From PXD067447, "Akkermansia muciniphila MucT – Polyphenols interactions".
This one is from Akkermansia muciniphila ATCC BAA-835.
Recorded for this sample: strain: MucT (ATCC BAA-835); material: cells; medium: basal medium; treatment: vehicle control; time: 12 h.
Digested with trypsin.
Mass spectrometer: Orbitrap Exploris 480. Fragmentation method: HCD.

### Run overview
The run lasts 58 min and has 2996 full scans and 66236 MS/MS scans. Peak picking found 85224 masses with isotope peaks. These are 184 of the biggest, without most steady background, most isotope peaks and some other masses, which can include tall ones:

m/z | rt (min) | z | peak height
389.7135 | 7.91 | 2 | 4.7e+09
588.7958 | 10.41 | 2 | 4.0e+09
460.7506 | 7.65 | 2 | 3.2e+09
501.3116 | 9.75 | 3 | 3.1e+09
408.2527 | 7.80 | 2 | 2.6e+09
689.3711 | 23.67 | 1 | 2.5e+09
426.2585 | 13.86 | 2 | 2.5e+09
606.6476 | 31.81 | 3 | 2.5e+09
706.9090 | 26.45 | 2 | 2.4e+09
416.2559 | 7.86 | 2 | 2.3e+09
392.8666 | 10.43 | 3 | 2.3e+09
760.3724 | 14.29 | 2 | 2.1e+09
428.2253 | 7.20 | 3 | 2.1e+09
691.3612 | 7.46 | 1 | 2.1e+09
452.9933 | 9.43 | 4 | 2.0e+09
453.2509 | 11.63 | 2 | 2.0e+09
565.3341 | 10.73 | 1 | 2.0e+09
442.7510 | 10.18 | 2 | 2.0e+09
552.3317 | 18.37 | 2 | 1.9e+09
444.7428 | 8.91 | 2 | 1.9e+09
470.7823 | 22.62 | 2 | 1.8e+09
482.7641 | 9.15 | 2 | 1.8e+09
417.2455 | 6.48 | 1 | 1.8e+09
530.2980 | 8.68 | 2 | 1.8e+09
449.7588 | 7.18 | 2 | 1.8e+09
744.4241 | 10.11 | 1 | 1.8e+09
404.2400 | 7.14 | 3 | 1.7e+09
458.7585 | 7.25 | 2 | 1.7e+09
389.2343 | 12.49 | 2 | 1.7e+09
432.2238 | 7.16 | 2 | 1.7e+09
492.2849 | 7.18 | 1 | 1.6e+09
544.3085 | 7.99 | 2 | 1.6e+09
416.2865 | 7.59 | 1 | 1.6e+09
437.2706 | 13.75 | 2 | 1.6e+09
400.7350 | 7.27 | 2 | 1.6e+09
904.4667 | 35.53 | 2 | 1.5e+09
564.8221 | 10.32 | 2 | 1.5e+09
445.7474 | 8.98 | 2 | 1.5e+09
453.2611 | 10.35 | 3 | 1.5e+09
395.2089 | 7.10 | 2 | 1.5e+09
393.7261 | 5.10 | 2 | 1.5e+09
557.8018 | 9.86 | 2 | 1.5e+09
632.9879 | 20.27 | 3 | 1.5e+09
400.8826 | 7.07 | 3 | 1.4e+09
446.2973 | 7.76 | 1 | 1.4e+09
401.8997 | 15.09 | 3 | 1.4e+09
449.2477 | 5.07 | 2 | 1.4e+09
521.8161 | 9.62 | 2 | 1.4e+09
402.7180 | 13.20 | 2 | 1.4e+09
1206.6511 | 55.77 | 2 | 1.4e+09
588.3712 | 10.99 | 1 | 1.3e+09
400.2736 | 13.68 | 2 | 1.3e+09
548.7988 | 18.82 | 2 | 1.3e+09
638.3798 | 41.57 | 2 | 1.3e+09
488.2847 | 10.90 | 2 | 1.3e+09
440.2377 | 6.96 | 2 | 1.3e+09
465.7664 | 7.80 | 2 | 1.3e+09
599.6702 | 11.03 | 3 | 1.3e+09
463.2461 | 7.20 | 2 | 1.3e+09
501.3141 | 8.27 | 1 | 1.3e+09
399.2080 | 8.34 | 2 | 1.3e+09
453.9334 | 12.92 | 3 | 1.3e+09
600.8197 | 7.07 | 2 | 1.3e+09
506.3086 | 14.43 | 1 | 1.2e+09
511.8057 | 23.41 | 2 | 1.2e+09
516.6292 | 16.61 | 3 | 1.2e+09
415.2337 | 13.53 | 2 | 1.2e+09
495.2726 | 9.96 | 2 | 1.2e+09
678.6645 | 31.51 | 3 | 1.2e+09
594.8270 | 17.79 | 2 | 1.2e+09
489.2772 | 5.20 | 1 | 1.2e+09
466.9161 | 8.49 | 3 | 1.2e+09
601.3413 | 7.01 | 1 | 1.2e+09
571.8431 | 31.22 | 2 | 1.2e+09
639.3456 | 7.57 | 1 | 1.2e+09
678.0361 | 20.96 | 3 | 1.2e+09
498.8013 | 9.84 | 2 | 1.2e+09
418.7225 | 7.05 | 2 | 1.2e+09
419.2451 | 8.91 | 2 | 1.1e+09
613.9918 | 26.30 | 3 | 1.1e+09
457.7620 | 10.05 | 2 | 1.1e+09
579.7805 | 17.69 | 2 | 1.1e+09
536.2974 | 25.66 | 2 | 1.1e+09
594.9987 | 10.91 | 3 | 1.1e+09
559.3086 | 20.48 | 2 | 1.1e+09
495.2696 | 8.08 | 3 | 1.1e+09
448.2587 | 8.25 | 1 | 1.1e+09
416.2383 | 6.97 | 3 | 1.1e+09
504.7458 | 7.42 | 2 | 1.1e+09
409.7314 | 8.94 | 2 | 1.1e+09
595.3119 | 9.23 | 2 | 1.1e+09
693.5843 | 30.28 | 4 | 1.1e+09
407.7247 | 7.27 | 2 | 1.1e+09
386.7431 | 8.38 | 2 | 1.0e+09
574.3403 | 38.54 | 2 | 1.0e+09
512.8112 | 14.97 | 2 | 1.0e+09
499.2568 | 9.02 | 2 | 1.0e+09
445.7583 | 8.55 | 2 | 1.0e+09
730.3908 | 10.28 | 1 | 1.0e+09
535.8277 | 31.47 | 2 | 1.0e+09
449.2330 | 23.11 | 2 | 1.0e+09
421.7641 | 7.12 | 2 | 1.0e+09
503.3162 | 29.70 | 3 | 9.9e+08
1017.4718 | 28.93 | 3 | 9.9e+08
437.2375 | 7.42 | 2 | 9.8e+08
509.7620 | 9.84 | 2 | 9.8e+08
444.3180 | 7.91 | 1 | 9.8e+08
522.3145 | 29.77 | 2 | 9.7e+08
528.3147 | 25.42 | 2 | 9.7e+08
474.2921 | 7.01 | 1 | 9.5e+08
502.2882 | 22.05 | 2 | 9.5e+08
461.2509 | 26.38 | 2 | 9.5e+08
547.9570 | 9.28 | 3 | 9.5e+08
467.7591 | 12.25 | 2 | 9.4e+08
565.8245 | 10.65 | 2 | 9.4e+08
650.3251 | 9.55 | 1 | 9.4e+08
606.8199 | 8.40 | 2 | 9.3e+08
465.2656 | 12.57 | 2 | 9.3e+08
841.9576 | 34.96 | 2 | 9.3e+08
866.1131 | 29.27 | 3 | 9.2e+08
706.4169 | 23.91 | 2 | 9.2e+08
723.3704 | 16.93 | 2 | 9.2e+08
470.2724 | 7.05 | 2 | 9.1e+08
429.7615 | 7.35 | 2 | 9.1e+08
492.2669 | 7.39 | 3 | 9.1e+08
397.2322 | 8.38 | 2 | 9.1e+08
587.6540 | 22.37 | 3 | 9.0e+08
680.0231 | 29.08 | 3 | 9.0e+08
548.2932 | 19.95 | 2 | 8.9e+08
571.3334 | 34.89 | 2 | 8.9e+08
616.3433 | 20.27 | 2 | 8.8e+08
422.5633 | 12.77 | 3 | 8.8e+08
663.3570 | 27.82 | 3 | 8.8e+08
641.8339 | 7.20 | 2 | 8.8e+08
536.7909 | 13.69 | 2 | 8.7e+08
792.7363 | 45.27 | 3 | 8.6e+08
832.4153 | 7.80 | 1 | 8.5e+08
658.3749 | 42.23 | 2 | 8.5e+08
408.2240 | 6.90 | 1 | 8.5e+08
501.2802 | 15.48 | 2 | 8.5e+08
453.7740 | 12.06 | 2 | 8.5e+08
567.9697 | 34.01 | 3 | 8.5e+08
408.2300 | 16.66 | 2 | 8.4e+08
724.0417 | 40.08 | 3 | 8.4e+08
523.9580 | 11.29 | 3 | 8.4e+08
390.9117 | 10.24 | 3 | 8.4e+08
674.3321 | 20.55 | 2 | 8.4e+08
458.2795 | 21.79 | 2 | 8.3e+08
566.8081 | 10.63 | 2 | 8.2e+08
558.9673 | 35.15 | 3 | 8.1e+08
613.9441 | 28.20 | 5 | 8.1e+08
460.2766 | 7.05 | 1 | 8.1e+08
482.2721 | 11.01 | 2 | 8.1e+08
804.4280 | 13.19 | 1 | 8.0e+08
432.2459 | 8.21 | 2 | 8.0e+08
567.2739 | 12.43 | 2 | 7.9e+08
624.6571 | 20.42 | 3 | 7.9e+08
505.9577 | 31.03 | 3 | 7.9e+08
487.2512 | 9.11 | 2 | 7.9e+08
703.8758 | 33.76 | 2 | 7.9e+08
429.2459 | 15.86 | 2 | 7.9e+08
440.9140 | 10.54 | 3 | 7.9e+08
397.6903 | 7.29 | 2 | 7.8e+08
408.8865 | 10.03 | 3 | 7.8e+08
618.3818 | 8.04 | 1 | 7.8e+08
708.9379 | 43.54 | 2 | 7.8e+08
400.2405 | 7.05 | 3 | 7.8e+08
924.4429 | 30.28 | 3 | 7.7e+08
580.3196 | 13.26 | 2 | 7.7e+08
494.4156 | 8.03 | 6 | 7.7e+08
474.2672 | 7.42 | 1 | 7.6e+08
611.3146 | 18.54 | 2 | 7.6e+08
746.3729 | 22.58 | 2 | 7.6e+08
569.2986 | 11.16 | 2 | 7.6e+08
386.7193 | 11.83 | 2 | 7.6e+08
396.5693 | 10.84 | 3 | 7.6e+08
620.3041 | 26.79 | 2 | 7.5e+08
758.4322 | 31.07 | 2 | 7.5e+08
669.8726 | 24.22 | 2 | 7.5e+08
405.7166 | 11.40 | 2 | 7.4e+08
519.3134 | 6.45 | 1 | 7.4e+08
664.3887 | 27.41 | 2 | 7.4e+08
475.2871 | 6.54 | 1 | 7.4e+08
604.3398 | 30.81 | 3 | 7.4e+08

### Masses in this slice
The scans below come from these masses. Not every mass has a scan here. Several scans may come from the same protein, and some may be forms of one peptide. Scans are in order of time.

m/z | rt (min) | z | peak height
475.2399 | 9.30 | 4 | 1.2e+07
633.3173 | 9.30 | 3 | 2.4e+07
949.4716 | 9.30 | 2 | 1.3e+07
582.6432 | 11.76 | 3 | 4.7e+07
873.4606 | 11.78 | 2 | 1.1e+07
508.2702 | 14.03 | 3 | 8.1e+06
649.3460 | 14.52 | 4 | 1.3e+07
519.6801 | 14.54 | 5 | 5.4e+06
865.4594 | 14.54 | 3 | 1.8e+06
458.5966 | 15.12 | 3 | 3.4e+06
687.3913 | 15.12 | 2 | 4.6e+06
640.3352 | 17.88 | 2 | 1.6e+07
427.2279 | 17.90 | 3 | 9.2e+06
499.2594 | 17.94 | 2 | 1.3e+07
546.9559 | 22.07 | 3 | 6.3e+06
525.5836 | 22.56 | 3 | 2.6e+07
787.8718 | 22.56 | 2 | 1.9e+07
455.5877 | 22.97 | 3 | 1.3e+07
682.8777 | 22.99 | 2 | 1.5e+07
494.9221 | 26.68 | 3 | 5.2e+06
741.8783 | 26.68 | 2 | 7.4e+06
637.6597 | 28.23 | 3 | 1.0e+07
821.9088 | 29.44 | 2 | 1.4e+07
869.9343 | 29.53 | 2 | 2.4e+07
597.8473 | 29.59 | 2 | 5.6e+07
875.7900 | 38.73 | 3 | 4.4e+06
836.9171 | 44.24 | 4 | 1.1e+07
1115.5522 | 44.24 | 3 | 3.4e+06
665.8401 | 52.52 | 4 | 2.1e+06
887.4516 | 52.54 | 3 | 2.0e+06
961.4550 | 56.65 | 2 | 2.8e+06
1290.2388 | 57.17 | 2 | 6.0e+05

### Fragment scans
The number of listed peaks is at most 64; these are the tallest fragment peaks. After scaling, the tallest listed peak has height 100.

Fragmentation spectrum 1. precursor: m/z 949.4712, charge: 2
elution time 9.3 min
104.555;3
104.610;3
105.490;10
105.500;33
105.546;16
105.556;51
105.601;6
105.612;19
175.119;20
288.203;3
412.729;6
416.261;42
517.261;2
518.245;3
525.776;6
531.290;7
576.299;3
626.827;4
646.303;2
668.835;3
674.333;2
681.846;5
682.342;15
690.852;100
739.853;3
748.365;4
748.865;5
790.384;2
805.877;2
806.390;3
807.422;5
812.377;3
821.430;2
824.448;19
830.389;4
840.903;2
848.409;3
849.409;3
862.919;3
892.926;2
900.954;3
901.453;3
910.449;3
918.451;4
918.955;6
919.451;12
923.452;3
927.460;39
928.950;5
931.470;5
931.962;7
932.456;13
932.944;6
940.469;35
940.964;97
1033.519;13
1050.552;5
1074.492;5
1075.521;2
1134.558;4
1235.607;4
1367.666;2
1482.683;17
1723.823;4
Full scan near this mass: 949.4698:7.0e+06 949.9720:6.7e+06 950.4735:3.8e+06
Possible sequences:
- LSTTDQTTPEHRDQIR: 99%
Source protein: ATP:guanido phosphotransferase (Amuc_0058, B2ULB5)
Peak assignments: y1 = 175.119, y2 = 288.203, y3 = 416.261, y4 = 531.290, y6 = 824.448, y8 = 1050.552, y8^2+ = 525.776, y9^2+ = 576.299, y10^2+ = 626.827, y11^2+ = 690.852, y12^2+ = 748.365, y14^2+ = 849.409, y15^2+ = 892.926, b5 = 518.245, b6 = 646.303, b10 = 1074.492, b12 = 1367.666, b13 = 1482.683, b14^2+ = 805.877, b15 = 1723.823, y6-17 = 807.422, y8-17 = 1033.519, y8-17^2+ = 517.261, y9-17 = 1134.558, y10-17 = 1235.607, y11-18^2+ = 681.846, y11-17^2+ = 682.342, y12-17^2+ = 739.853, y13-17^2+ = 790.384, y14-17^2+ = 840.903, b8-18 = 830.389, parent-18^2+ = 940.469, parent-17^2+ = 940.964, y12^2+ iso1 = 748.865

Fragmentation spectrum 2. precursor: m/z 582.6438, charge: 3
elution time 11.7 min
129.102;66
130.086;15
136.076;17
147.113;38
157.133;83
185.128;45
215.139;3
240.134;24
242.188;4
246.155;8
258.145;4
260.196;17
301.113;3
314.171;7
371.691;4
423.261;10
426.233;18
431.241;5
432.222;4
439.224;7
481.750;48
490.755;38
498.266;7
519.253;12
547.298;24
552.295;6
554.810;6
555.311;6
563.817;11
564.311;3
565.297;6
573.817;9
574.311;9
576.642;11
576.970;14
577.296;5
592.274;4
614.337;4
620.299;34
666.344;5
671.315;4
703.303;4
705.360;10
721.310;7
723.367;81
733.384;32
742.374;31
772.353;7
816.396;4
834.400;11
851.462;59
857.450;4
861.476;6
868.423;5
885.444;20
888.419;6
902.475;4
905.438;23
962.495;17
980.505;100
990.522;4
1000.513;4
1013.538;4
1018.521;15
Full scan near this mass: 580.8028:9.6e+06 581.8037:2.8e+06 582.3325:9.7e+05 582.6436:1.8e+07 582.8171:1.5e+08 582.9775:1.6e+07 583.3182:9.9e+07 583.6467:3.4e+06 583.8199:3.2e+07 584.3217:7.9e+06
Possible sequences:
- QQREETLKLTSGEAR: 99%
Source protein: ATP:guanido phosphotransferase (Amuc_0058, B2ULB5)
Peak assignments: y2 = 246.155, y4 = 432.222, y5 = 519.253, y6 = 620.299, y7 = 733.384, y8 = 861.476, y8^2+ = 431.241, b5 = 671.315, b6 = 772.353, b7 = 885.444, b8 = 1013.538, b9^2+ = 563.817, b10^2+ = 614.337, b7-17 = 868.423, b8-18^2+ = 498.266, b9-18^2+ = 554.810, b13-17^2+ = 742.374, a7 = 857.450, parent-18^3+ = 576.642, parent-17^3+ = 576.970, b9-18^2+ iso1 = 555.311
Looks chimeric with: AIEKGNEYLK (2+), giving y1 = 147.113, b2 = 185.128, y2 = 260.196, b3 = 314.171, y3 = 423.261, y5 = 666.344, y6 = 723.367, y7 = 851.462, b8 = 905.438, y8 = 980.505, b9 = 1018.521

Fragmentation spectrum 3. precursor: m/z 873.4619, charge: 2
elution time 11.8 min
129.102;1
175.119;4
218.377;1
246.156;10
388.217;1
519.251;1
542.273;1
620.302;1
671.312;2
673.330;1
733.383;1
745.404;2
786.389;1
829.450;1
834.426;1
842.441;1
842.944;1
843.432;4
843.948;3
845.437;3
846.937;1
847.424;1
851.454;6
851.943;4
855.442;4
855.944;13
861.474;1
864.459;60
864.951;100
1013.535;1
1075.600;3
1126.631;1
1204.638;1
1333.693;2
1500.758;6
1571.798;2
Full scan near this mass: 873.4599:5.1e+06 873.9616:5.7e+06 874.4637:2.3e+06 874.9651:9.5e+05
Same neutral mass as scan 2, in a different charge state and at about the same time. Shared peaks include scan 2's b5, b8, y2, y5, y6, y7 and y8.
Possible sequences:
- QQREETLKLTSGEAR: 99%
Source protein: ATP:guanido phosphotransferase (Amuc_0058, B2ULB5)
Peak assignments: y1 = 175.119, y2 = 246.156, y5 = 519.251, y6 = 620.302, y7 = 733.383, y8 = 861.474, y10 = 1075.600, y11 = 1204.638, y12 = 1333.693, y13^2+ = 745.404, b4 = 542.273, b5 = 671.312, b8 = 1013.535, b9 = 1126.631, b13 = 1500.758, b14 = 1571.798, b14^2+ = 786.389, parent-18^2+ = 864.459, parent-17^2+ = 864.951

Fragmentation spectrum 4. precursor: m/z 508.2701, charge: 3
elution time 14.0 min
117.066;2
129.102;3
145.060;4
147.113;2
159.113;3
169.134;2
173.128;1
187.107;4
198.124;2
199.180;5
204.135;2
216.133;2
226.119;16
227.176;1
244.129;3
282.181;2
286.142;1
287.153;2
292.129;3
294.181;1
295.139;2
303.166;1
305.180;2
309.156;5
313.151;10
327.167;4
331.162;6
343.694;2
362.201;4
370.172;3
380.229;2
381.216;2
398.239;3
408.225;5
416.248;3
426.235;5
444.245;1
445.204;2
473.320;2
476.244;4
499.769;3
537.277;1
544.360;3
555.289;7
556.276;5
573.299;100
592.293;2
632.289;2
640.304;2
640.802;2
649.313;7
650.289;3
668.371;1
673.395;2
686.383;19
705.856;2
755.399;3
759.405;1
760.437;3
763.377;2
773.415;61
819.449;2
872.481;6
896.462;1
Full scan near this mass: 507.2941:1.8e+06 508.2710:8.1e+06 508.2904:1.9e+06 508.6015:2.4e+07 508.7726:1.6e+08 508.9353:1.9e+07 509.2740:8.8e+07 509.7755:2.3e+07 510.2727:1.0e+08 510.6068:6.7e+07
Possible sequences:
- SREGYGLSEAGIKR: 90%
Source protein: Single-stranded-DNA-specific exonuclease RecJ (Amuc_0051, B2ULA8)
Peak assignments: y4 = 473.320, y5 = 544.360, y6 = 673.395, y7 = 760.437, b6 = 650.289, b7 = 763.377, b6-18 = 632.289
Looks chimeric with: GSVSLPNGTGK (2+), giving b2 = 145.060, y1 = 147.113, y2 = 204.135, b3 = 244.129, y3 = 305.180, b4 = 331.162, b5 = 444.245, y6 = 573.299, y7 = 686.383, y8 = 773.415, y9 = 872.481

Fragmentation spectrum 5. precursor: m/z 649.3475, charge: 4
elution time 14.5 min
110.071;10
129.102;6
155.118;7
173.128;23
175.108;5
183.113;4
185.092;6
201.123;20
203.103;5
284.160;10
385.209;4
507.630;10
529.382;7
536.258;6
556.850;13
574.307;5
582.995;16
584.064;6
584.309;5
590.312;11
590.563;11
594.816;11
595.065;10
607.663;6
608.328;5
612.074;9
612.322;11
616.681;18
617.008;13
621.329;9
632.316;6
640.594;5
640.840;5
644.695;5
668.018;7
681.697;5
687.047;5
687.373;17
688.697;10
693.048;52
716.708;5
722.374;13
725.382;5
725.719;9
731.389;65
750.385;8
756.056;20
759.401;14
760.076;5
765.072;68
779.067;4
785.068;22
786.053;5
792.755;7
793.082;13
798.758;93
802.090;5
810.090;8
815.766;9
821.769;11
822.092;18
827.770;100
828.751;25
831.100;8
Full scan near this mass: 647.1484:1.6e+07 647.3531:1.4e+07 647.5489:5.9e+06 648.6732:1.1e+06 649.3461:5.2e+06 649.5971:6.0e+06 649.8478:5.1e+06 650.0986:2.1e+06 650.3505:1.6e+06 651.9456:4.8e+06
Possible sequences:
- LSTTDQTTPEHRDQIRADIIRK: 90%
Source protein: ATP:guanido phosphotransferase (Amuc_0058, B2ULB5)
Peak assignments: y4 = 529.382, y9^2+ = 556.850, y12^3+ = 507.630, y14^3+ = 582.995, y15^3+ = 616.681, y17^3+ = 693.048, y18^3+ = 731.389, y19^3+ = 765.072, y20^3+ = 798.758, y21^3+ = 827.770, b2 = 201.123, y1-18 = 129.102, b2-18 = 183.113, b3-18 = 284.160, b4-18 = 385.209, a2 = 173.128, int TT-28 = 175.108, int TT-18 = 185.092, int TT = 203.103, immonium H = 110.071

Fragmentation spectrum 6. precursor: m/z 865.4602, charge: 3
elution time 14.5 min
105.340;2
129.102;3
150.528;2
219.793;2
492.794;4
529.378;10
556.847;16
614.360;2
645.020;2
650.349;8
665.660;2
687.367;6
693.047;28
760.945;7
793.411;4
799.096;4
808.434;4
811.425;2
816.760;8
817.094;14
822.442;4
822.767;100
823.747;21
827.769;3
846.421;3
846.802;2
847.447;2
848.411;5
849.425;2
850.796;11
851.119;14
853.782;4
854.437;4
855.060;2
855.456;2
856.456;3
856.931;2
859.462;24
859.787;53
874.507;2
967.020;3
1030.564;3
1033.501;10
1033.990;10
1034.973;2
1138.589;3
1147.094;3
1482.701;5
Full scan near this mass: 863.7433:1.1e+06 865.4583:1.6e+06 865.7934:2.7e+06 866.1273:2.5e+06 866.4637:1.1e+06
Same neutral mass as scan 5, at another charge and at about the same time. The peaks in common include that scan's y4, y9^2+ and y21^3+.
Possible sequences:
- LSTTDQTTPEHRDQIRADIIRK: 90%
Source protein: ATP:guanido phosphotransferase (Amuc_0058, B2ULB5)
Peak assignments: y4 = 529.378, y9^2+ = 556.847, y10^2+ = 614.360, y12^2+ = 760.945, y19^2+ = 1147.094, y21^3+ = 827.769, b8 = 848.411, b13 = 1482.701, b18^2+ = 1033.501, y1-18 = 129.102, y17-17^2+ = 1030.564, y19-17^2+ = 1138.589, parent-18^3+ = 859.462, parent-17^3+ = 859.787

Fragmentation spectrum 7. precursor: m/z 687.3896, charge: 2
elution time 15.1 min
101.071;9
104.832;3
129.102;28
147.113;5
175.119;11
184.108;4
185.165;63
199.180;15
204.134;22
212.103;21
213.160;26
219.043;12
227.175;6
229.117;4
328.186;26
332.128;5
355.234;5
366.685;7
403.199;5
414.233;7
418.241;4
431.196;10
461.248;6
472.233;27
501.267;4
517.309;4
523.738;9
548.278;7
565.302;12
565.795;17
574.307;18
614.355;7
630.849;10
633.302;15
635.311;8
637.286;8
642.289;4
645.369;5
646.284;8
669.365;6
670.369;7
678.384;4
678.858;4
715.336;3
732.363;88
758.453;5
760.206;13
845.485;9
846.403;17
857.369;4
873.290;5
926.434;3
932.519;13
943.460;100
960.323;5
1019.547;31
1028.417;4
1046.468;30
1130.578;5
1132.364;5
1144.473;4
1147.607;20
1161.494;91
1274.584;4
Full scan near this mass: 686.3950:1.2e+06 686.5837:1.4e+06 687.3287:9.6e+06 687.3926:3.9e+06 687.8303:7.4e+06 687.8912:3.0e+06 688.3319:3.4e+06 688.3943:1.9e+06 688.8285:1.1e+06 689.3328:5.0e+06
Possible sequences:
- LLQSSSLQVKDR: 99%
Source protein: ATP:guanido phosphotransferase (Amuc_0058, B2ULB5)
Peak assignments: y1 = 175.119, y3 = 418.241, y4 = 517.309, y5 = 645.369, y6 = 758.453, y7 = 845.485, y8 = 932.519, y9 = 1019.547, y10 = 1147.607, y10^2+ = 574.307, y11^2+ = 630.849, b2 = 227.175, b3 = 355.234, y10-17 = 1130.578, y10-18^2+ = 565.302, y10-17^2+ = 565.795, a2 = 199.180, parent-18^2+ = 678.384, immonium Q = 101.071
Looks chimeric with: VIDCPNPSSGQTR (2+), giving b2 = 213.160, b3 = 328.186, b4 = 431.196, y4 = 461.248, y5 = 548.278, y6 = 635.311, b6 = 642.289, y7 = 732.363, y8 = 846.403, y9 = 943.460, y10 = 1046.468, y11 = 1161.494, y12 = 1274.584

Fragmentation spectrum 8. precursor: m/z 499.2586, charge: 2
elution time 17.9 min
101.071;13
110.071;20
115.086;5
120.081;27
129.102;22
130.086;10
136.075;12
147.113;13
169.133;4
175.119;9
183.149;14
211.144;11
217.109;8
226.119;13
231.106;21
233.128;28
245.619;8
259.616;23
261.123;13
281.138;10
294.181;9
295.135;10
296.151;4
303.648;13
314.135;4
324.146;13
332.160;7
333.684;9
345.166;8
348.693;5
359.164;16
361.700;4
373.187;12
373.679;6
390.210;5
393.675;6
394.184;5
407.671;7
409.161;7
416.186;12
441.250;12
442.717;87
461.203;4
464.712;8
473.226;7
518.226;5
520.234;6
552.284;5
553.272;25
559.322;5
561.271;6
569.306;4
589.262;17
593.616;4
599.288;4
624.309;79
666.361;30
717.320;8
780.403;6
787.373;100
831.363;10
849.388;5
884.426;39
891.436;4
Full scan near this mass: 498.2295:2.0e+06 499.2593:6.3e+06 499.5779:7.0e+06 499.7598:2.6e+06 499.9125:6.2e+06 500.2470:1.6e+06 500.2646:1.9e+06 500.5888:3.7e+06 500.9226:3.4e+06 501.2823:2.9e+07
Possible sequences:
- LPYAYNTR: 99%
Source protein: ATP:guanido phosphotransferase (Amuc_0058, B2ULB5)
Peak assignments: y1 = 175.119, y3 = 390.210, y4 = 553.272, y5 = 624.309, y6 = 787.373, y7 = 884.426, y7^2+ = 442.717, b2 = 211.144, y3-17 = 373.187, a2 = 183.149, int PY-28 = 233.128, int PY = 261.123, int PYA = 332.160, immonium Y = 136.075
Looks chimeric with: HWHGAQNPQFFK (3+), giving y1 = 147.113, y2 = 294.181, b2 = 324.146, y3 = 441.250, b3 = 461.203, b4 = 518.226, y4 = 569.306, b5 = 589.262, y5 = 666.361, b6 = 717.320, y6 = 780.403, b7 = 831.363

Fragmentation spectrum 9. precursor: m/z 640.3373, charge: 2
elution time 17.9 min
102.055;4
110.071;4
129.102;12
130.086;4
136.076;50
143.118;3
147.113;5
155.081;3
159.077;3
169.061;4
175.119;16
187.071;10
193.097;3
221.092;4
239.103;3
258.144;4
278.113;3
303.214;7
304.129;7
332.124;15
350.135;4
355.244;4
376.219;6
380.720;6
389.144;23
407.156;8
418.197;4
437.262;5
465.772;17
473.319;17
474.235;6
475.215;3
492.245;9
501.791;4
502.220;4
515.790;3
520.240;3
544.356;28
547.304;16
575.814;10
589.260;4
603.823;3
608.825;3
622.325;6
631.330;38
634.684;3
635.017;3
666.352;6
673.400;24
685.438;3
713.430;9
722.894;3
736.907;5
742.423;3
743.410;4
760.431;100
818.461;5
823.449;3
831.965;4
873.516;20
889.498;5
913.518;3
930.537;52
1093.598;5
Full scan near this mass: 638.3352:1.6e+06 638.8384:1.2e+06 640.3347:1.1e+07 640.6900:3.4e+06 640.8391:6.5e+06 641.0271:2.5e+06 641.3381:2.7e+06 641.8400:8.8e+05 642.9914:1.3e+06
Relative to scan 4, the neutral mass is about 243.13 Da lighter. The peaks in common include that scan's y4, y5, y6 and y7. Moved by the same mass: scan 4's b6 to 407.156 (b4 here), b7 to 520.240 (b5 here).
Possible sequences:
- EGYGLSEAGIKR: 99%
Source protein: Single-stranded-DNA-specific exonuclease RecJ (Amuc_0051, B2ULA8)
Peak assignments: y1 = 175.119, y2 = 303.214, y4 = 473.319, y5 = 544.356, y6 = 673.400, y7 = 760.431, y7^2+ = 380.720, y8 = 873.516, y8^2+ = 437.262, y9 = 930.537, y9^2+ = 465.772, y10 = 1093.598, y10^2+ = 547.304, y11^2+ = 575.814, b2 = 187.071, b3 = 350.135, b4 = 407.156, b5 = 520.240, y7-18 = 742.423, y7-17 = 743.410, y9-17 = 913.518, b2-18 = 169.061, b3-18 = 332.124, b4-18 = 389.144, b6-18 = 589.260, a1 = 102.055, a2 = 159.077, a5 = 492.245, parent-18^2+ = 631.330, int GY-28 = 193.097, int GY = 221.092, int GLS = 258.144, int GYG = 278.113, immonium Y = 136.076
Looks chimeric with: RVVKTEPGYATELVTQK (3+), giving y1 = 147.113, b3 = 355.244, y3 = 376.219, b6 = 713.430, y7 = 818.461, y8 = 889.498

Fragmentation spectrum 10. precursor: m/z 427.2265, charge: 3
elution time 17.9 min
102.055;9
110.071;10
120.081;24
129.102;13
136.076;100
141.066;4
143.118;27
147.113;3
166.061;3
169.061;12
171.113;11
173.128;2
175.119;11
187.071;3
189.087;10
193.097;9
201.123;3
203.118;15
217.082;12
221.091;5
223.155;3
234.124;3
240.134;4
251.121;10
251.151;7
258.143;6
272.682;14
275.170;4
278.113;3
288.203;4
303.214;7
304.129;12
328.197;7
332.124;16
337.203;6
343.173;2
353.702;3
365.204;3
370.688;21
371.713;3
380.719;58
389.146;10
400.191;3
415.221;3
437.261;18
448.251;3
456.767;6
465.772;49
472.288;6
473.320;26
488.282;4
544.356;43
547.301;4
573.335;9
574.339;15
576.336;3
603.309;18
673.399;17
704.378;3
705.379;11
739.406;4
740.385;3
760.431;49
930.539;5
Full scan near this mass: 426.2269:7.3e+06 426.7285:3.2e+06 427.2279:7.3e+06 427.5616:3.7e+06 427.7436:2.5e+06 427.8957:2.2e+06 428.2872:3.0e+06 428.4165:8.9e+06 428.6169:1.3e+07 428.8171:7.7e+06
Same neutral mass as scan 9, in a different charge state and at about the same time. The peaks in common include scan 9's y5, y6, y7, y7^2+, y8^2+, y9, y9^2+ and y10^2+.
Possible sequences:
- EGYGLSEAGIKR: 99%
Source protein: Single-stranded-DNA-specific exonuclease RecJ (Amuc_0051, B2ULA8)
Peak assignments: y1 = 175.119, y2 = 303.214, y4 = 473.320, y5 = 544.356, y5^2+ = 272.682, y6 = 673.399, y6^2+ = 337.203, y7 = 760.431, y7^2+ = 380.719, y8^2+ = 437.261, y9 = 930.539, y9^2+ = 465.772, y10^2+ = 547.301, y10^3+ = 365.204, b2 = 187.071, y6-18^2+ = 328.197, y7-18^2+ = 371.713, y9-18^2+ = 456.767, b2-18 = 169.061, b3-18 = 332.124, b4-18 = 389.146, a1 = 102.055, int GL-28 = 143.118, int GL = 171.113, int LS-28 = 173.128, int SE-28 = 189.087, int GY-28 = 193.097, int LS = 201.123, int SE = 217.082, int GY = 221.091, int GLS-18 = 240.134, int GLS = 258.143, int GYG = 278.113, immonium Y = 136.076

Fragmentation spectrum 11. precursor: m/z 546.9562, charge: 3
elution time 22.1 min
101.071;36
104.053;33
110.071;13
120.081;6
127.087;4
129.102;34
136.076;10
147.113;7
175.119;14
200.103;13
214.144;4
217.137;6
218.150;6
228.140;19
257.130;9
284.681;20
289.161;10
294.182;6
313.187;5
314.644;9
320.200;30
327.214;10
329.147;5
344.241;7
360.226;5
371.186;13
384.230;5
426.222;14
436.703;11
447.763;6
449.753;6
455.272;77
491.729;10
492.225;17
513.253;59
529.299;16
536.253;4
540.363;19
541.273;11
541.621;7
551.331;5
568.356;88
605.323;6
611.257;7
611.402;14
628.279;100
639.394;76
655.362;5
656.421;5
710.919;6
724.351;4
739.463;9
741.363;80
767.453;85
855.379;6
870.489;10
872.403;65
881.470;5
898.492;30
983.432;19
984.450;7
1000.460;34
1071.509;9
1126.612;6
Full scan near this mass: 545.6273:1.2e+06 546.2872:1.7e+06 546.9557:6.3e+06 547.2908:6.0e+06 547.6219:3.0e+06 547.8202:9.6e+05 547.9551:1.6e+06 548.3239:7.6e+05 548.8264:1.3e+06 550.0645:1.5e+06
Possible sequences:
- RAVQLAQMLDSHNR: 99%
Source protein: Single-stranded-DNA-specific exonuclease RecJ (Amuc_0051, B2ULA8)
Peak assignments: y1 = 175.119, y2 = 289.161, y3 = 426.222, y4 = 513.253, y4^2+ = 257.130, y5 = 628.279, y5^2+ = 314.644, y6 = 741.363, y6^2+ = 371.186, y7 = 872.403, y7^2+ = 436.703, y8 = 1000.460, y9 = 1071.509, y9^2+ = 536.253, b3 = 327.214, b4 = 455.272, b4^2+ = 228.140, b5 = 568.356, b5^2+ = 284.681, b6 = 639.394, b6^2+ = 320.200, b7 = 767.453, b7^2+ = 384.230, b8 = 898.492, b8^2+ = 449.753, b10 = 1126.612, y5-17 = 611.257, y7-17 = 855.379, y8-17 = 983.432, y8-18^2+ = 491.729, y8-17^2+ = 492.225, b5-17 = 551.331, b8-17 = 881.470, a5 = 540.363, a6 = 611.402, parent-17^3+ = 541.273, int AQ = 200.103, int QLA = 313.187, immonium Q = 101.071, immonium M = 104.053, immonium H = 110.071

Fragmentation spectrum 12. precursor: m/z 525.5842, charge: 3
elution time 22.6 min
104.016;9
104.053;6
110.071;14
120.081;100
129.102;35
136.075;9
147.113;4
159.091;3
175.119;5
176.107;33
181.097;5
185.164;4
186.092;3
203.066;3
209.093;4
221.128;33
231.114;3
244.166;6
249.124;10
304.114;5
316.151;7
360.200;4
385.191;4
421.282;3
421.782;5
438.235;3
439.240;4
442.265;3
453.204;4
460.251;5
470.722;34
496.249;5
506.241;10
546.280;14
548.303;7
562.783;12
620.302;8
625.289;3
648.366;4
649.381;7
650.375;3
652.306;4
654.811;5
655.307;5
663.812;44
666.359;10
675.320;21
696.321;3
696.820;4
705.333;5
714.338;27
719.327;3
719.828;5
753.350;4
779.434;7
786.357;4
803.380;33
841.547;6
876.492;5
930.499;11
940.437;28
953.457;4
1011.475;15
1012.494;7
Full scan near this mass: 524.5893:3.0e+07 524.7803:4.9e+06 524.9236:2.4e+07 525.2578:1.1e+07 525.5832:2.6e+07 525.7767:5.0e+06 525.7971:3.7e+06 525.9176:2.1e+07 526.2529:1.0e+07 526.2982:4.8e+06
Possible sequences:
- FTSDLAHQEWNAR: 99%
Source protein: ATP:guanido phosphotransferase (Amuc_0058, B2ULB5)
Peak assignments: y1 = 175.119, y3 = 360.200, y4 = 546.280, y5 = 675.320, y6 = 803.380, y7 = 940.437, y7^2+ = 470.722, y8 = 1011.475, y8^2+ = 506.241, y9^2+ = 562.783, y10^2+ = 620.302, y11^2+ = 663.812, y12^2+ = 714.338, b2 = 249.124, y6-17 = 786.357, y11-18^2+ = 654.811, y11-17^2+ = 655.307, y12-18^2+ = 705.333, b2-18 = 231.114, a2 = 221.128, int SD = 203.066, int TSD = 304.114, int SDL = 316.151, immonium H = 110.071, immonium F = 120.081, immonium W = 159.091

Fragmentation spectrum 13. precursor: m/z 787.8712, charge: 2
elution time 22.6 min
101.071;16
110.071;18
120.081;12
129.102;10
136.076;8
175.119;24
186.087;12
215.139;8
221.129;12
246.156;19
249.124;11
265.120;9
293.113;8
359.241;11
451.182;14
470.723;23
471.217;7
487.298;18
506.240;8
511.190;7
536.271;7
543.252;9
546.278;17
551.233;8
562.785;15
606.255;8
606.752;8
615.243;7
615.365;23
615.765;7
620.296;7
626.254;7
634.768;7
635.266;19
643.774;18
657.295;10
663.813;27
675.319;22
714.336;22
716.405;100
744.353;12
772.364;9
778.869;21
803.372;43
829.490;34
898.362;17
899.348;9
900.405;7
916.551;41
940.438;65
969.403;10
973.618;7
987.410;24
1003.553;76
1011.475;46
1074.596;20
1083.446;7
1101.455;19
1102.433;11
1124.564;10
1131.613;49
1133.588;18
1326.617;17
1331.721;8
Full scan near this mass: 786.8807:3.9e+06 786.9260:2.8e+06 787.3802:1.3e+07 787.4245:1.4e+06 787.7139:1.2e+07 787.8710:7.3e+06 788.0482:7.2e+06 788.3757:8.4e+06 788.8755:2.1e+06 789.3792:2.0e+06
Same neutral mass as scan 12, at another charge and at about the same time. Shared peaks include scan 12's y7, y7^2+, y8, y8^2+, y9^2+, y10^2+, y11^2+ and y12^2+.
Possible sequences:
- FTSDLAHQEWNAR: 99%
Source protein: ATP:guanido phosphotransferase (Amuc_0058, B2ULB5)
Peak assignments: y1 = 175.119, y2 = 246.156, y4 = 546.278, y5 = 675.319, y6 = 803.372, y7 = 940.438, y7^2+ = 470.723, y8 = 1011.475, y8^2+ = 506.240, y9 = 1124.564, y9^2+ = 562.785, y10^2+ = 620.296, y11 = 1326.617, y11^2+ = 663.813, y12^2+ = 714.336, b2 = 249.124, b4 = 451.182, b7 = 772.364, a2 = 221.129, parent-18^2+ = 778.869, immonium Q = 101.071, immonium H = 110.071, immonium F = 120.081
Looks chimeric with: EYIHNSGDANQGASSITQQLAR (3+), giving b2 = 293.113, y3 = 359.241, y4 = 487.298, b4 = 543.252, b5 = 657.295, y6 = 716.405, y7 = 829.490, b9 = 987.410, y9 = 1003.553, y10 = 1074.596, b10 = 1101.455, y11 = 1131.613

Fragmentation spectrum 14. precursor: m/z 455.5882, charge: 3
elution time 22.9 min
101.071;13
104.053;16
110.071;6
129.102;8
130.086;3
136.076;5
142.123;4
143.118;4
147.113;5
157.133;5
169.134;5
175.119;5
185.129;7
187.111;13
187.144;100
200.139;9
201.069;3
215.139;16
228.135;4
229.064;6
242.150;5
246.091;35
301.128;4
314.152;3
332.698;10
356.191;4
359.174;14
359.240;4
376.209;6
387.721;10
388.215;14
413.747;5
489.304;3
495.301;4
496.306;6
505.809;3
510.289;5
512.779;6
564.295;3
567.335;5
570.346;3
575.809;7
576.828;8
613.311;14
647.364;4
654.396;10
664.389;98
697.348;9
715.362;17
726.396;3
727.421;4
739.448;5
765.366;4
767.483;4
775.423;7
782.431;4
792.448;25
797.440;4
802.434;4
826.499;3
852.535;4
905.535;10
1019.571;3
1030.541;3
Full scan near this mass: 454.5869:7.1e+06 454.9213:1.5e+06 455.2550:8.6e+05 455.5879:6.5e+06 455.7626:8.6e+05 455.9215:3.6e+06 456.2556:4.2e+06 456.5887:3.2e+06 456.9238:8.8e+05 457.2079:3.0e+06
Possible sequences:
- TIMNIQPAHLAR: 99%
Source protein: ATP:guanido phosphotransferase (Amuc_0058, B2ULB5)
Peak assignments: y1 = 175.119, y3 = 359.240, y5 = 567.335, y6 = 664.389, y6^2+ = 332.698, y7 = 792.448, y8 = 905.535, y9 = 1019.571, y9^2+ = 510.289, y10^2+ = 575.809, b2 = 215.139, y6-17 = 647.364, y7-17 = 775.423, y7-17^2+ = 388.215, a2 = 187.144, int LA-28 = 157.133, int LA = 185.129, int NI-28 = 200.139, int NI = 228.135, int IQ = 242.150, int MN = 246.091, int NIQ = 356.191, int IMN = 359.174, immonium Q = 101.071, immonium M = 104.053, immonium H = 110.071
Looks chimeric with: DVYHIHIISAAK (3+), giving y1 = 147.113, y5 = 489.304, y7 = 739.448, b6 = 765.366, y8 = 852.535

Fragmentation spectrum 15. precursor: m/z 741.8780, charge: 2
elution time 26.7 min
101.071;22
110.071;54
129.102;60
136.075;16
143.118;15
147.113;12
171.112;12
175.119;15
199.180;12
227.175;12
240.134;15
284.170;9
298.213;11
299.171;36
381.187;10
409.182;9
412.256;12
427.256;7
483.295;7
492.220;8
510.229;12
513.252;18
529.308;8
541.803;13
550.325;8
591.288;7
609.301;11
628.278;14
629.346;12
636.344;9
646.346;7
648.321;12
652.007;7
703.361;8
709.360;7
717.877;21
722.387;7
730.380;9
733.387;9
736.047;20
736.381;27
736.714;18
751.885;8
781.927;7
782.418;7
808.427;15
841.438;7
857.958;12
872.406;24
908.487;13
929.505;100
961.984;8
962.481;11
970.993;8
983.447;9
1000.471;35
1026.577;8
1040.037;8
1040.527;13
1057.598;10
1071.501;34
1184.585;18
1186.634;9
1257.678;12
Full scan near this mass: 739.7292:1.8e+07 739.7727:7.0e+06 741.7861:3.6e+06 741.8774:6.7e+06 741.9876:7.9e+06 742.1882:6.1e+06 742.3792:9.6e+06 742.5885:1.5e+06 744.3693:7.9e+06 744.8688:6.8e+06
Compared with scan 11, the neutral mass is about 156.11 Da lighter. Shared peaks include that scan's y1, y4, y5, y7, y8 and y9. Moved by the same mass: that scan's b3 to 171.112 (b2 here), b4 to 299.171 (b3 here), b5 to 412.256 (b4 here), b6 to 483.295 (b5 here).
Possible sequences:
- AVQLAQMLDSHNR: 99%
Source protein: Single-stranded-DNA-specific exonuclease RecJ (Amuc_0051, B2ULA8)
Peak assignments: y1 = 175.119, y4 = 513.252, y5 = 628.278, y7 = 872.406, y8 = 1000.471, y9 = 1071.501, y10 = 1184.585, b2 = 171.112, b3 = 299.171, b4 = 412.256, b5 = 483.295, y8-17 = 983.447, y8-17^2+ = 492.220, y11-17^2+ = 648.321, a2 = 143.118, immonium Q = 101.071, immonium H = 110.071

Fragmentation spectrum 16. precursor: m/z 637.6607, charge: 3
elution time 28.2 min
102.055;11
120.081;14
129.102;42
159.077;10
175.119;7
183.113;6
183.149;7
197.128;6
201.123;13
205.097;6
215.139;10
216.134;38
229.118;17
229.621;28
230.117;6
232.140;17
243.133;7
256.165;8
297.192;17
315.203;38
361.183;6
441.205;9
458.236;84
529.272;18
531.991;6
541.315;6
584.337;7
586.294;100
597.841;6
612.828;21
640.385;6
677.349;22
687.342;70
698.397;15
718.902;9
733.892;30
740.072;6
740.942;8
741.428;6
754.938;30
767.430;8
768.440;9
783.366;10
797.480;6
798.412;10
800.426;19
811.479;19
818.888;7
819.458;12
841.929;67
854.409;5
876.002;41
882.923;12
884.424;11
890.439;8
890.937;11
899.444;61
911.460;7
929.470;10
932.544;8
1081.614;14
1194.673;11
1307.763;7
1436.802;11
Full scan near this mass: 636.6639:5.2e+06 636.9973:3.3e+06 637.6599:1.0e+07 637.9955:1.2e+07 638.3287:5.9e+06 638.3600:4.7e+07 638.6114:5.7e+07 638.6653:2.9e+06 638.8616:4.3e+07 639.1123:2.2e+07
Against scan 8, this peptide measures about 913.46 Da heavier. The peaks in common include scan 8's y1 and y7. Shifted by that mass, divided by the ion's charge: that scan's y7^2+ to 899.444 (y15^2+ here).
Possible sequences:
- IDSELEARLPYAYNTR: 99%
Source protein: ATP:guanido phosphotransferase (Amuc_0058, B2ULB5)
Peak assignments: y1 = 175.119, y7 = 884.424, y10^2+ = 612.828, y11^2+ = 677.349, y12^2+ = 733.892, y13^2+ = 798.412, y14^2+ = 841.929, y15^2+ = 899.444, b2 = 229.118, y15-18^2+ = 890.439, y15-17^2+ = 890.937, a2 = 201.123, immonium E = 102.055
Looks chimeric with: SKVPLKDELAKGEIIELTGAPEGR (4+), giving b2 = 216.134, y2 = 232.140, b3 = 315.203, y3 = 361.183, y4 = 458.236, y5 = 529.272, y6 = 586.294, y7 = 687.342, y8 = 800.426, y9 = 929.470

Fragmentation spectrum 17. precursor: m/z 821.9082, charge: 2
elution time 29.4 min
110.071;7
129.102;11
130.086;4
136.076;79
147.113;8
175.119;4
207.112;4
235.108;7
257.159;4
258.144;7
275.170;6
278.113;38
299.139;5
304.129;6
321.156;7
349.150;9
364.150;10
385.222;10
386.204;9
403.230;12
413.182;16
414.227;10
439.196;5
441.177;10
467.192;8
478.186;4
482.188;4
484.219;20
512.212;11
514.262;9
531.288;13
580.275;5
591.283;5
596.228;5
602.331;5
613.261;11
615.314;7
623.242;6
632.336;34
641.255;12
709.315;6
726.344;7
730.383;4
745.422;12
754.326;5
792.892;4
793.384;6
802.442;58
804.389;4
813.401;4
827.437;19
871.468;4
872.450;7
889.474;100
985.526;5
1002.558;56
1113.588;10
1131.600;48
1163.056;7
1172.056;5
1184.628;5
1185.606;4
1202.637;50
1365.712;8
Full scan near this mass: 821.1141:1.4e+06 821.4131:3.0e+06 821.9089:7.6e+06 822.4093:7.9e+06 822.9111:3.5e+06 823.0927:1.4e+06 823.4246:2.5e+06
Possible sequences:
- GGYYAELSGLTQQQK: 99%
Source protein: ATP:guanido phosphotransferase (Amuc_0058, B2ULB5)
Peak assignments: y1 = 147.113, y2 = 275.170, y3 = 403.230, y4 = 531.288, y5 = 632.336, y6 = 745.422, y7 = 802.442, y8 = 889.474, y9 = 1002.558, y10 = 1131.600, y11 = 1202.637, y12 = 1365.712, b3 = 278.113, b4 = 441.177, b5 = 512.212, b6 = 641.255, y1-18 = 129.102, y1-17 = 130.086, y2-18 = 257.159, y2-17 = 258.144, y3-18 = 385.222, y3-17 = 386.204, y4-17 = 514.262, y5-17 = 615.314, y8-18 = 871.468, y8-17 = 872.450, y9-17 = 985.526, y10-18 = 1113.588, y11-18 = 1184.628, y11-17 = 1185.606, b6-18 = 623.242, a4 = 413.182, a5 = 484.219, a6 = 613.261, parent-17^2+ = 813.401, int YA-28 = 207.112, int YA = 235.108, int YAE = 364.150, immonium Y = 136.076

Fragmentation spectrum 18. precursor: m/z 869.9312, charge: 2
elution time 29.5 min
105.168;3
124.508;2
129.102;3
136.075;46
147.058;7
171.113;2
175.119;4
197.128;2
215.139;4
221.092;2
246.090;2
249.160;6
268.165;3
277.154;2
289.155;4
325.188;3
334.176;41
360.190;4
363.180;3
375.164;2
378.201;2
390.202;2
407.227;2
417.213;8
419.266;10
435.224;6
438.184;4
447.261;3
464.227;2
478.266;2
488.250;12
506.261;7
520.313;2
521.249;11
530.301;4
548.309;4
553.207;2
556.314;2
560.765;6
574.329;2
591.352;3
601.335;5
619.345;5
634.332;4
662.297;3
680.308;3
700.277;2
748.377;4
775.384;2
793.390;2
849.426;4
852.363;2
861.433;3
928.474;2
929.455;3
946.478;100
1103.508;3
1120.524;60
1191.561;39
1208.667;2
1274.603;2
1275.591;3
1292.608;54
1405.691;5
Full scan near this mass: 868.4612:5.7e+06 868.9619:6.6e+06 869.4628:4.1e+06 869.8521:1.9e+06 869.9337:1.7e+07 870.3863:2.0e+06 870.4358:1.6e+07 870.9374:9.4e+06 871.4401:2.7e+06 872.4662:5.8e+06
Possible sequences:
- LGYITAC(+71.04)PTNLGTGMR: 80%
- LGYLTAC(+71.04)PTNLGTGMR: 5%
Source protein: ATP:guanido phosphotransferase (Amuc_0058, B2ULB5)
Peak assignments (first sequence): y1 = 175.119, y3 = 363.180, y4 = 464.227, y5 = 521.249, y6 = 634.332, y7 = 748.377, y8 = 849.426, y9 = 946.478, y10 = 1120.524, y10^2+ = 560.765, y11 = 1191.561, y12 = 1292.608, y13 = 1405.691, b2 = 171.113, b3 = 334.176, b4 = 447.261, b5 = 548.309, b6 = 619.345, b7 = 793.390, y9-18 = 928.474, y9-17 = 929.455, y12-18 = 1274.603, y12-17 = 1275.591, b5-18 = 530.301, b6-18 = 601.335, b7-18 = 775.384, a4 = 419.266, a5 = 520.313, a6 = 591.352, int IT-18 = 197.128, int IT = 215.139, int GY = 221.092, int AC(+71.04) = 246.090, int YI-28 = 249.160, int YI = 277.154, int YIT-18 = 360.190, int YIT = 378.201, int GYIT = 435.224, immonium Y = 136.075

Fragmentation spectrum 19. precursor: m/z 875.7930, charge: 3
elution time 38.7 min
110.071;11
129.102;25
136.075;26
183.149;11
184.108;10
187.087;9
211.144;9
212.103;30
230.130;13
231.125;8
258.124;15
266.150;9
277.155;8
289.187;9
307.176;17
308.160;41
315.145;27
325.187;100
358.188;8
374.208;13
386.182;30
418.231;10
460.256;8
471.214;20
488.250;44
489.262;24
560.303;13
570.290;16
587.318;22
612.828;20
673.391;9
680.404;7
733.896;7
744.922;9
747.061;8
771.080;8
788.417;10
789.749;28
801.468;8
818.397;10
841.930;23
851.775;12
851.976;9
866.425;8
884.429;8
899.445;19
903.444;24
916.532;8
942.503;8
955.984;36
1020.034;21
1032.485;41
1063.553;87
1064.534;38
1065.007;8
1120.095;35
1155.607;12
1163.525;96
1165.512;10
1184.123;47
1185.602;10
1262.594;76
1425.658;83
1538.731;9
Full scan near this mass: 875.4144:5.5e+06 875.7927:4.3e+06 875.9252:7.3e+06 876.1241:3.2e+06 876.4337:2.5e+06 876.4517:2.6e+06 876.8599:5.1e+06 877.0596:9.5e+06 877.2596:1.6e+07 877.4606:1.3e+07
Possible sequences:
- AWGAISKIDSELEARLPYAYNTR picked at isotope +1: 99%
Source protein: ATP:guanido phosphotransferase (Amuc_0058, B2ULB5)
Peak assignments: y7 = 884.429, y10^2+ = 612.828, y12^2+ = 733.896, y14^2+ = 841.930, y15^2+ = 899.445, y16^2+ = 955.984, y17^2+ = 1020.034, y18^2+ = 1063.553, y19^2+ = 1120.095, y20^2+ = 1155.607, y21^2+ = 1184.123, y21^3+ = 789.749, y22^3+ = 851.775, b2 = 258.124, b3 = 315.145, b4 = 386.182, b9 = 942.503, y7-18 = 866.425, a2 = 230.130, a4 = 358.188, int LPY = 374.208, immonium Y = 136.075

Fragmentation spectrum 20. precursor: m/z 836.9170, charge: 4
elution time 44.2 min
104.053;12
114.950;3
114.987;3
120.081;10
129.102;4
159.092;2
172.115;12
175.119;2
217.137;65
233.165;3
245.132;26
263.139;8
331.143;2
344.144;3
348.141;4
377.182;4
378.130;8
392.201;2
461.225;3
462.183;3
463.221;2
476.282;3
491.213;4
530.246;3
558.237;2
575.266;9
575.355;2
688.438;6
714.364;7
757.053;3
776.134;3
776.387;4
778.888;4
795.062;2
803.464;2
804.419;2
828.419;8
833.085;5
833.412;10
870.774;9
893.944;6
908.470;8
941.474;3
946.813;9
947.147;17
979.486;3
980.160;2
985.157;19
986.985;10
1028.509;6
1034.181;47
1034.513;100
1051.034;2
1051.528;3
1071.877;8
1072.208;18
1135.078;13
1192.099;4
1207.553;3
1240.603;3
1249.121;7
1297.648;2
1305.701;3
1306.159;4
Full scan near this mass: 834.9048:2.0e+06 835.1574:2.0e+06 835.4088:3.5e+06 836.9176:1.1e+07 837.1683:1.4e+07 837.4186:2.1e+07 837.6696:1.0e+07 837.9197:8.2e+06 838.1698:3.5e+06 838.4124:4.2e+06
Possible sequences:
- MLFDDLLNNPAKWMVESRDEHDIVLTSR: 99%
Source protein: ATP:guanido phosphotransferase (Amuc_0058, B2ULB5)
Peak assignments: y1 = 175.119, y4 = 476.282, y5 = 575.355, y6 = 688.438, y7 = 803.464, y12^2+ = 714.364, y13^2+ = 778.888, y14^2+ = 828.419, y15^2+ = 893.944, y16^2+ = 986.985, y17^2+ = 1051.034, y19^2+ = 1135.078, y19^3+ = 757.053, y20^2+ = 1192.099, y20^3+ = 795.062, y21^2+ = 1249.121, y21^3+ = 833.085, y22^3+ = 870.774, y23^3+ = 908.470, y24^3+ = 946.813, y25^3+ = 985.157, y26^3+ = 1034.181, y27^3+ = 1071.877, b2 = 245.132, b3 = 392.201, b26^3+ = 1028.509, y21-17^2+ = 1240.603, a2 = 217.137, int DDL = 344.144, int FDD = 378.130, int LFDD = 491.213, immonium M = 104.053, immonium F = 120.081, immonium W = 159.092, y24^3+ iso1 = 947.147, y26^3+ iso1 = 1034.513, y17^2+ iso1 = 1051.528, y27^3+ iso1 = 1072.208

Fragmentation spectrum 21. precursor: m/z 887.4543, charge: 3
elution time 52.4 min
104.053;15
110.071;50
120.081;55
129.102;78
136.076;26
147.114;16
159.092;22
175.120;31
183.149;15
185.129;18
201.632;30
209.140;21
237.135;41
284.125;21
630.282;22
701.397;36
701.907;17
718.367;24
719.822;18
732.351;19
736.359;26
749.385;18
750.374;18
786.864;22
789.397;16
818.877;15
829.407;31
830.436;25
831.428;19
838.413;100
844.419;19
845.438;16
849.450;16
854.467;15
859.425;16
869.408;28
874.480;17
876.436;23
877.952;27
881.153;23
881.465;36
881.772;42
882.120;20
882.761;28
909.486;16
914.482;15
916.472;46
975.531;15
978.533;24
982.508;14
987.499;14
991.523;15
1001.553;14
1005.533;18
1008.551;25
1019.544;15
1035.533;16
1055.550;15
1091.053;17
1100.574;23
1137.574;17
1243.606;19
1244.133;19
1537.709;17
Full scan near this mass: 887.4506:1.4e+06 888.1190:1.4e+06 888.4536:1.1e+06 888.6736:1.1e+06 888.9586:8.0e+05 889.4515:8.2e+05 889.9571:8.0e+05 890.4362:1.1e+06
Possible sequences:
- INAAGRMDSPMDALELLLTMDARR: 90%
Source protein: Single-stranded-DNA-specific exonuclease RecJ (Amuc_0051, B2ULA8)
Peak assignments: y1 = 175.120, y3^2+ = 201.632, y6 = 749.385, y8 = 975.531, y12^2+ = 701.397, y16^2+ = 916.472, b8 = 829.407, b12^2+ = 630.282, b15^2+ = 786.864, b23^2+ = 1243.606, y6-17 = 732.351, y7-17 = 845.438, y20-17^2+ = 1137.574, parent-17^3+ = 881.772, immonium M = 104.053

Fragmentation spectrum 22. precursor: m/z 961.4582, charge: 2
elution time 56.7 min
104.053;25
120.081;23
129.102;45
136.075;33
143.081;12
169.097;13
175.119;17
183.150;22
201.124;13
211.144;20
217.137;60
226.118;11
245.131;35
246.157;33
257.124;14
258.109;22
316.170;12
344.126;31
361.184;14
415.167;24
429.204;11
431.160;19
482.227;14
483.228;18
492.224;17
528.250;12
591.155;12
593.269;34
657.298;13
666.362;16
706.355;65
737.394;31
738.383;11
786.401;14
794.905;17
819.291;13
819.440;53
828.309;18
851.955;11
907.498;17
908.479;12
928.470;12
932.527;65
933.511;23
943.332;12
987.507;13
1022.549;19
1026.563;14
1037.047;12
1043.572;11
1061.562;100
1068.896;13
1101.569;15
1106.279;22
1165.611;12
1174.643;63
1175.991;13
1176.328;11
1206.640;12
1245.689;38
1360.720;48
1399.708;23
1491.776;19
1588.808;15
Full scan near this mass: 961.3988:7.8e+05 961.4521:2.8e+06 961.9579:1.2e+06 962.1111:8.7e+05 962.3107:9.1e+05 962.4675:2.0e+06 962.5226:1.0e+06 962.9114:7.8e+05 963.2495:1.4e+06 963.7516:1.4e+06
Possible sequences:
- MDSPMDALELLLTMDAR: 99%
Source protein: Single-stranded-DNA-specific exonuclease RecJ (Amuc_0051, B2ULA8)
Peak assignments: y1 = 175.119, y2 = 246.157, y3 = 361.184, y4 = 492.224, y5 = 593.269, y6 = 706.355, y7 = 819.440, y8 = 932.527, y9 = 1061.562, y10 = 1174.643, y11 = 1245.689, y12 = 1360.720, y13 = 1491.776, y14 = 1588.808, y14^2+ = 794.905, b4 = 431.160, y9-18 = 1043.572, y14-17^2+ = 786.401, int PMD = 344.126, int PMDA = 415.167, int PMDAL = 528.250, immonium M = 104.053

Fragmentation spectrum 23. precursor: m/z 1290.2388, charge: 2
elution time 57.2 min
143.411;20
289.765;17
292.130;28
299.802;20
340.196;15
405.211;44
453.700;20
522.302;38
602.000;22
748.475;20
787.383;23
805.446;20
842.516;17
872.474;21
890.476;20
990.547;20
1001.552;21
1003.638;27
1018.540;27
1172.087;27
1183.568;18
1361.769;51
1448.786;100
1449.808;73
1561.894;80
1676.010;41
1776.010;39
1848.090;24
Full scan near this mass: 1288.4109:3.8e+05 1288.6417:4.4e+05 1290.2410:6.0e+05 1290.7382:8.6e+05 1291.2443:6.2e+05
Possible sequences:
- AYGLLTNATLLSTQEALALLSFLR: 90%
Source protein: ATP:guanido phosphotransferase (Amuc_0058, B2ULB5)
Peak assignments: y4 = 522.302, y6 = 748.475, y9 = 1003.638, y12 = 1361.769, y13 = 1448.786, y14 = 1561.894, y16 = 1776.010, b3 = 292.130, b4 = 405.211, b10 = 1018.540, b8-17 = 787.383

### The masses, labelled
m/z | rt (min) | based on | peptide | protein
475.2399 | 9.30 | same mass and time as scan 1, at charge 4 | LSTTDQTTPEHRDQIR | ATP:guanido phosphotransferase (B2ULB5)
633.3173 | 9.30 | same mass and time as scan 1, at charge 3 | LSTTDQTTPEHRDQIR | ATP:guanido phosphotransferase (B2ULB5)
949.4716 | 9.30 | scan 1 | LSTTDQTTPEHRDQIR | ATP:guanido phosphotransferase (B2ULB5)
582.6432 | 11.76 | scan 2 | QQREETLKLTSGEAR | ATP:guanido phosphotransferase (B2ULB5)
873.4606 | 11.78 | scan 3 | QQREETLKLTSGEAR | ATP:guanido phosphotransferase (B2ULB5)
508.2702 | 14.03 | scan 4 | SREGYGLSEAGIKR | Single-stranded-DNA-specific exonuclease RecJ (B2ULA8)
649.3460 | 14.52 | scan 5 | LSTTDQTTPEHRDQIRADIIRK | ATP:guanido phosphotransferase (B2ULB5)
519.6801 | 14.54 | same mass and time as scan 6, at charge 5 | LSTTDQTTPEHRDQIRADIIRK | ATP:guanido phosphotransferase (B2ULB5)
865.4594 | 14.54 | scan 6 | LSTTDQTTPEHRDQIRADIIRK | ATP:guanido phosphotransferase (B2ULB5)
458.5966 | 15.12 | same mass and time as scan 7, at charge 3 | LLQSSSLQVKDR | ATP:guanido phosphotransferase (B2ULB5)
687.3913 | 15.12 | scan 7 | LLQSSSLQVKDR | ATP:guanido phosphotransferase (B2ULB5)
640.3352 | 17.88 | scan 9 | EGYGLSEAGIKR | Single-stranded-DNA-specific exonuclease RecJ (B2ULA8)
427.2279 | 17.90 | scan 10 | EGYGLSEAGIKR | Single-stranded-DNA-specific exonuclease RecJ (B2ULA8)
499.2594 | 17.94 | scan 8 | LPYAYNTR | ATP:guanido phosphotransferase (B2ULB5)
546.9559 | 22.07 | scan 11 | RAVQLAQMLDSHNR | Single-stranded-DNA-specific exonuclease RecJ (B2ULA8)
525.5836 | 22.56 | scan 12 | FTSDLAHQEWNAR | ATP:guanido phosphotransferase (B2ULB5)
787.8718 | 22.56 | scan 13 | FTSDLAHQEWNAR | ATP:guanido phosphotransferase (B2ULB5)
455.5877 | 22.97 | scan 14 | TIMNIQPAHLAR | ATP:guanido phosphotransferase (B2ULB5)
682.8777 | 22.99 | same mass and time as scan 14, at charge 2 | TIMNIQPAHLAR | ATP:guanido phosphotransferase (B2ULB5)
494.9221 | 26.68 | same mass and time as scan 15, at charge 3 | AVQLAQMLDSHNR | Single-stranded-DNA-specific exonuclease RecJ (B2ULA8)
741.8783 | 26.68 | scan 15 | AVQLAQMLDSHNR | Single-stranded-DNA-specific exonuclease RecJ (B2ULA8)
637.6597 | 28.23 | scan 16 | IDSELEARLPYAYNTR | ATP:guanido phosphotransferase (B2ULB5)
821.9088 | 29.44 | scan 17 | GGYYAELSGLTQQQK | ATP:guanido phosphotransferase (B2ULB5)
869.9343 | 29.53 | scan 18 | LGYITAC(+71.04)PTNLGTGMR (I or L uncertain) | ATP:guanido phosphotransferase (B2ULB5)
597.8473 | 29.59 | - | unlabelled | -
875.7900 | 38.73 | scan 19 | AWGAISKIDSELEARLPYAYNTR picked at isotope +1 | ATP:guanido phosphotransferase (B2ULB5)
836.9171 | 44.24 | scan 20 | MLFDDLLNNPAKWMVESRDEHDIVLTSR | ATP:guanido phosphotransferase (B2ULB5)
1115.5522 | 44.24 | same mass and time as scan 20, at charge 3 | MLFDDLLNNPAKWMVESRDEHDIVLTSR | ATP:guanido phosphotransferase (B2ULB5)
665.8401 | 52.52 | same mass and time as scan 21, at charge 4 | INAAGRMDSPMDALELLLTMDARR | Single-stranded-DNA-specific exonuclease RecJ (B2ULA8)
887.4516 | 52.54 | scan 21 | INAAGRMDSPMDALELLLTMDARR | Single-stranded-DNA-specific exonuclease RecJ (B2ULA8)
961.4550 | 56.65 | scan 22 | MDSPMDALELLLTMDAR | Single-stranded-DNA-specific exonuclease RecJ (B2ULA8)
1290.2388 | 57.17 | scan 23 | AYGLLTNATLLSTQEALALLSFLR | ATP:guanido phosphotransferase (B2ULB5)

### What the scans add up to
- Scans 1, 2, 3, 5, 6, 7, 8, 12, 13, 14, 16, 17, 18, 19, 20 and 23: 13 peptides of ATP:guanido phosphotransferase (Amuc_0058, B2ULB5). These scans cover residues 1-28, 47-61, 68-82, 136-174, 241-253, 256-267, 271-294 and 313-346 of its 351 residues.
- Scans 4, 9, 10, 11, 15, 21 and 22: 6 peptides of Single-stranded-DNA-specific exonuclease RecJ (Amuc_0051, B2ULA8). These scans cover residues 119-132 and 299-335 of its 579 residues.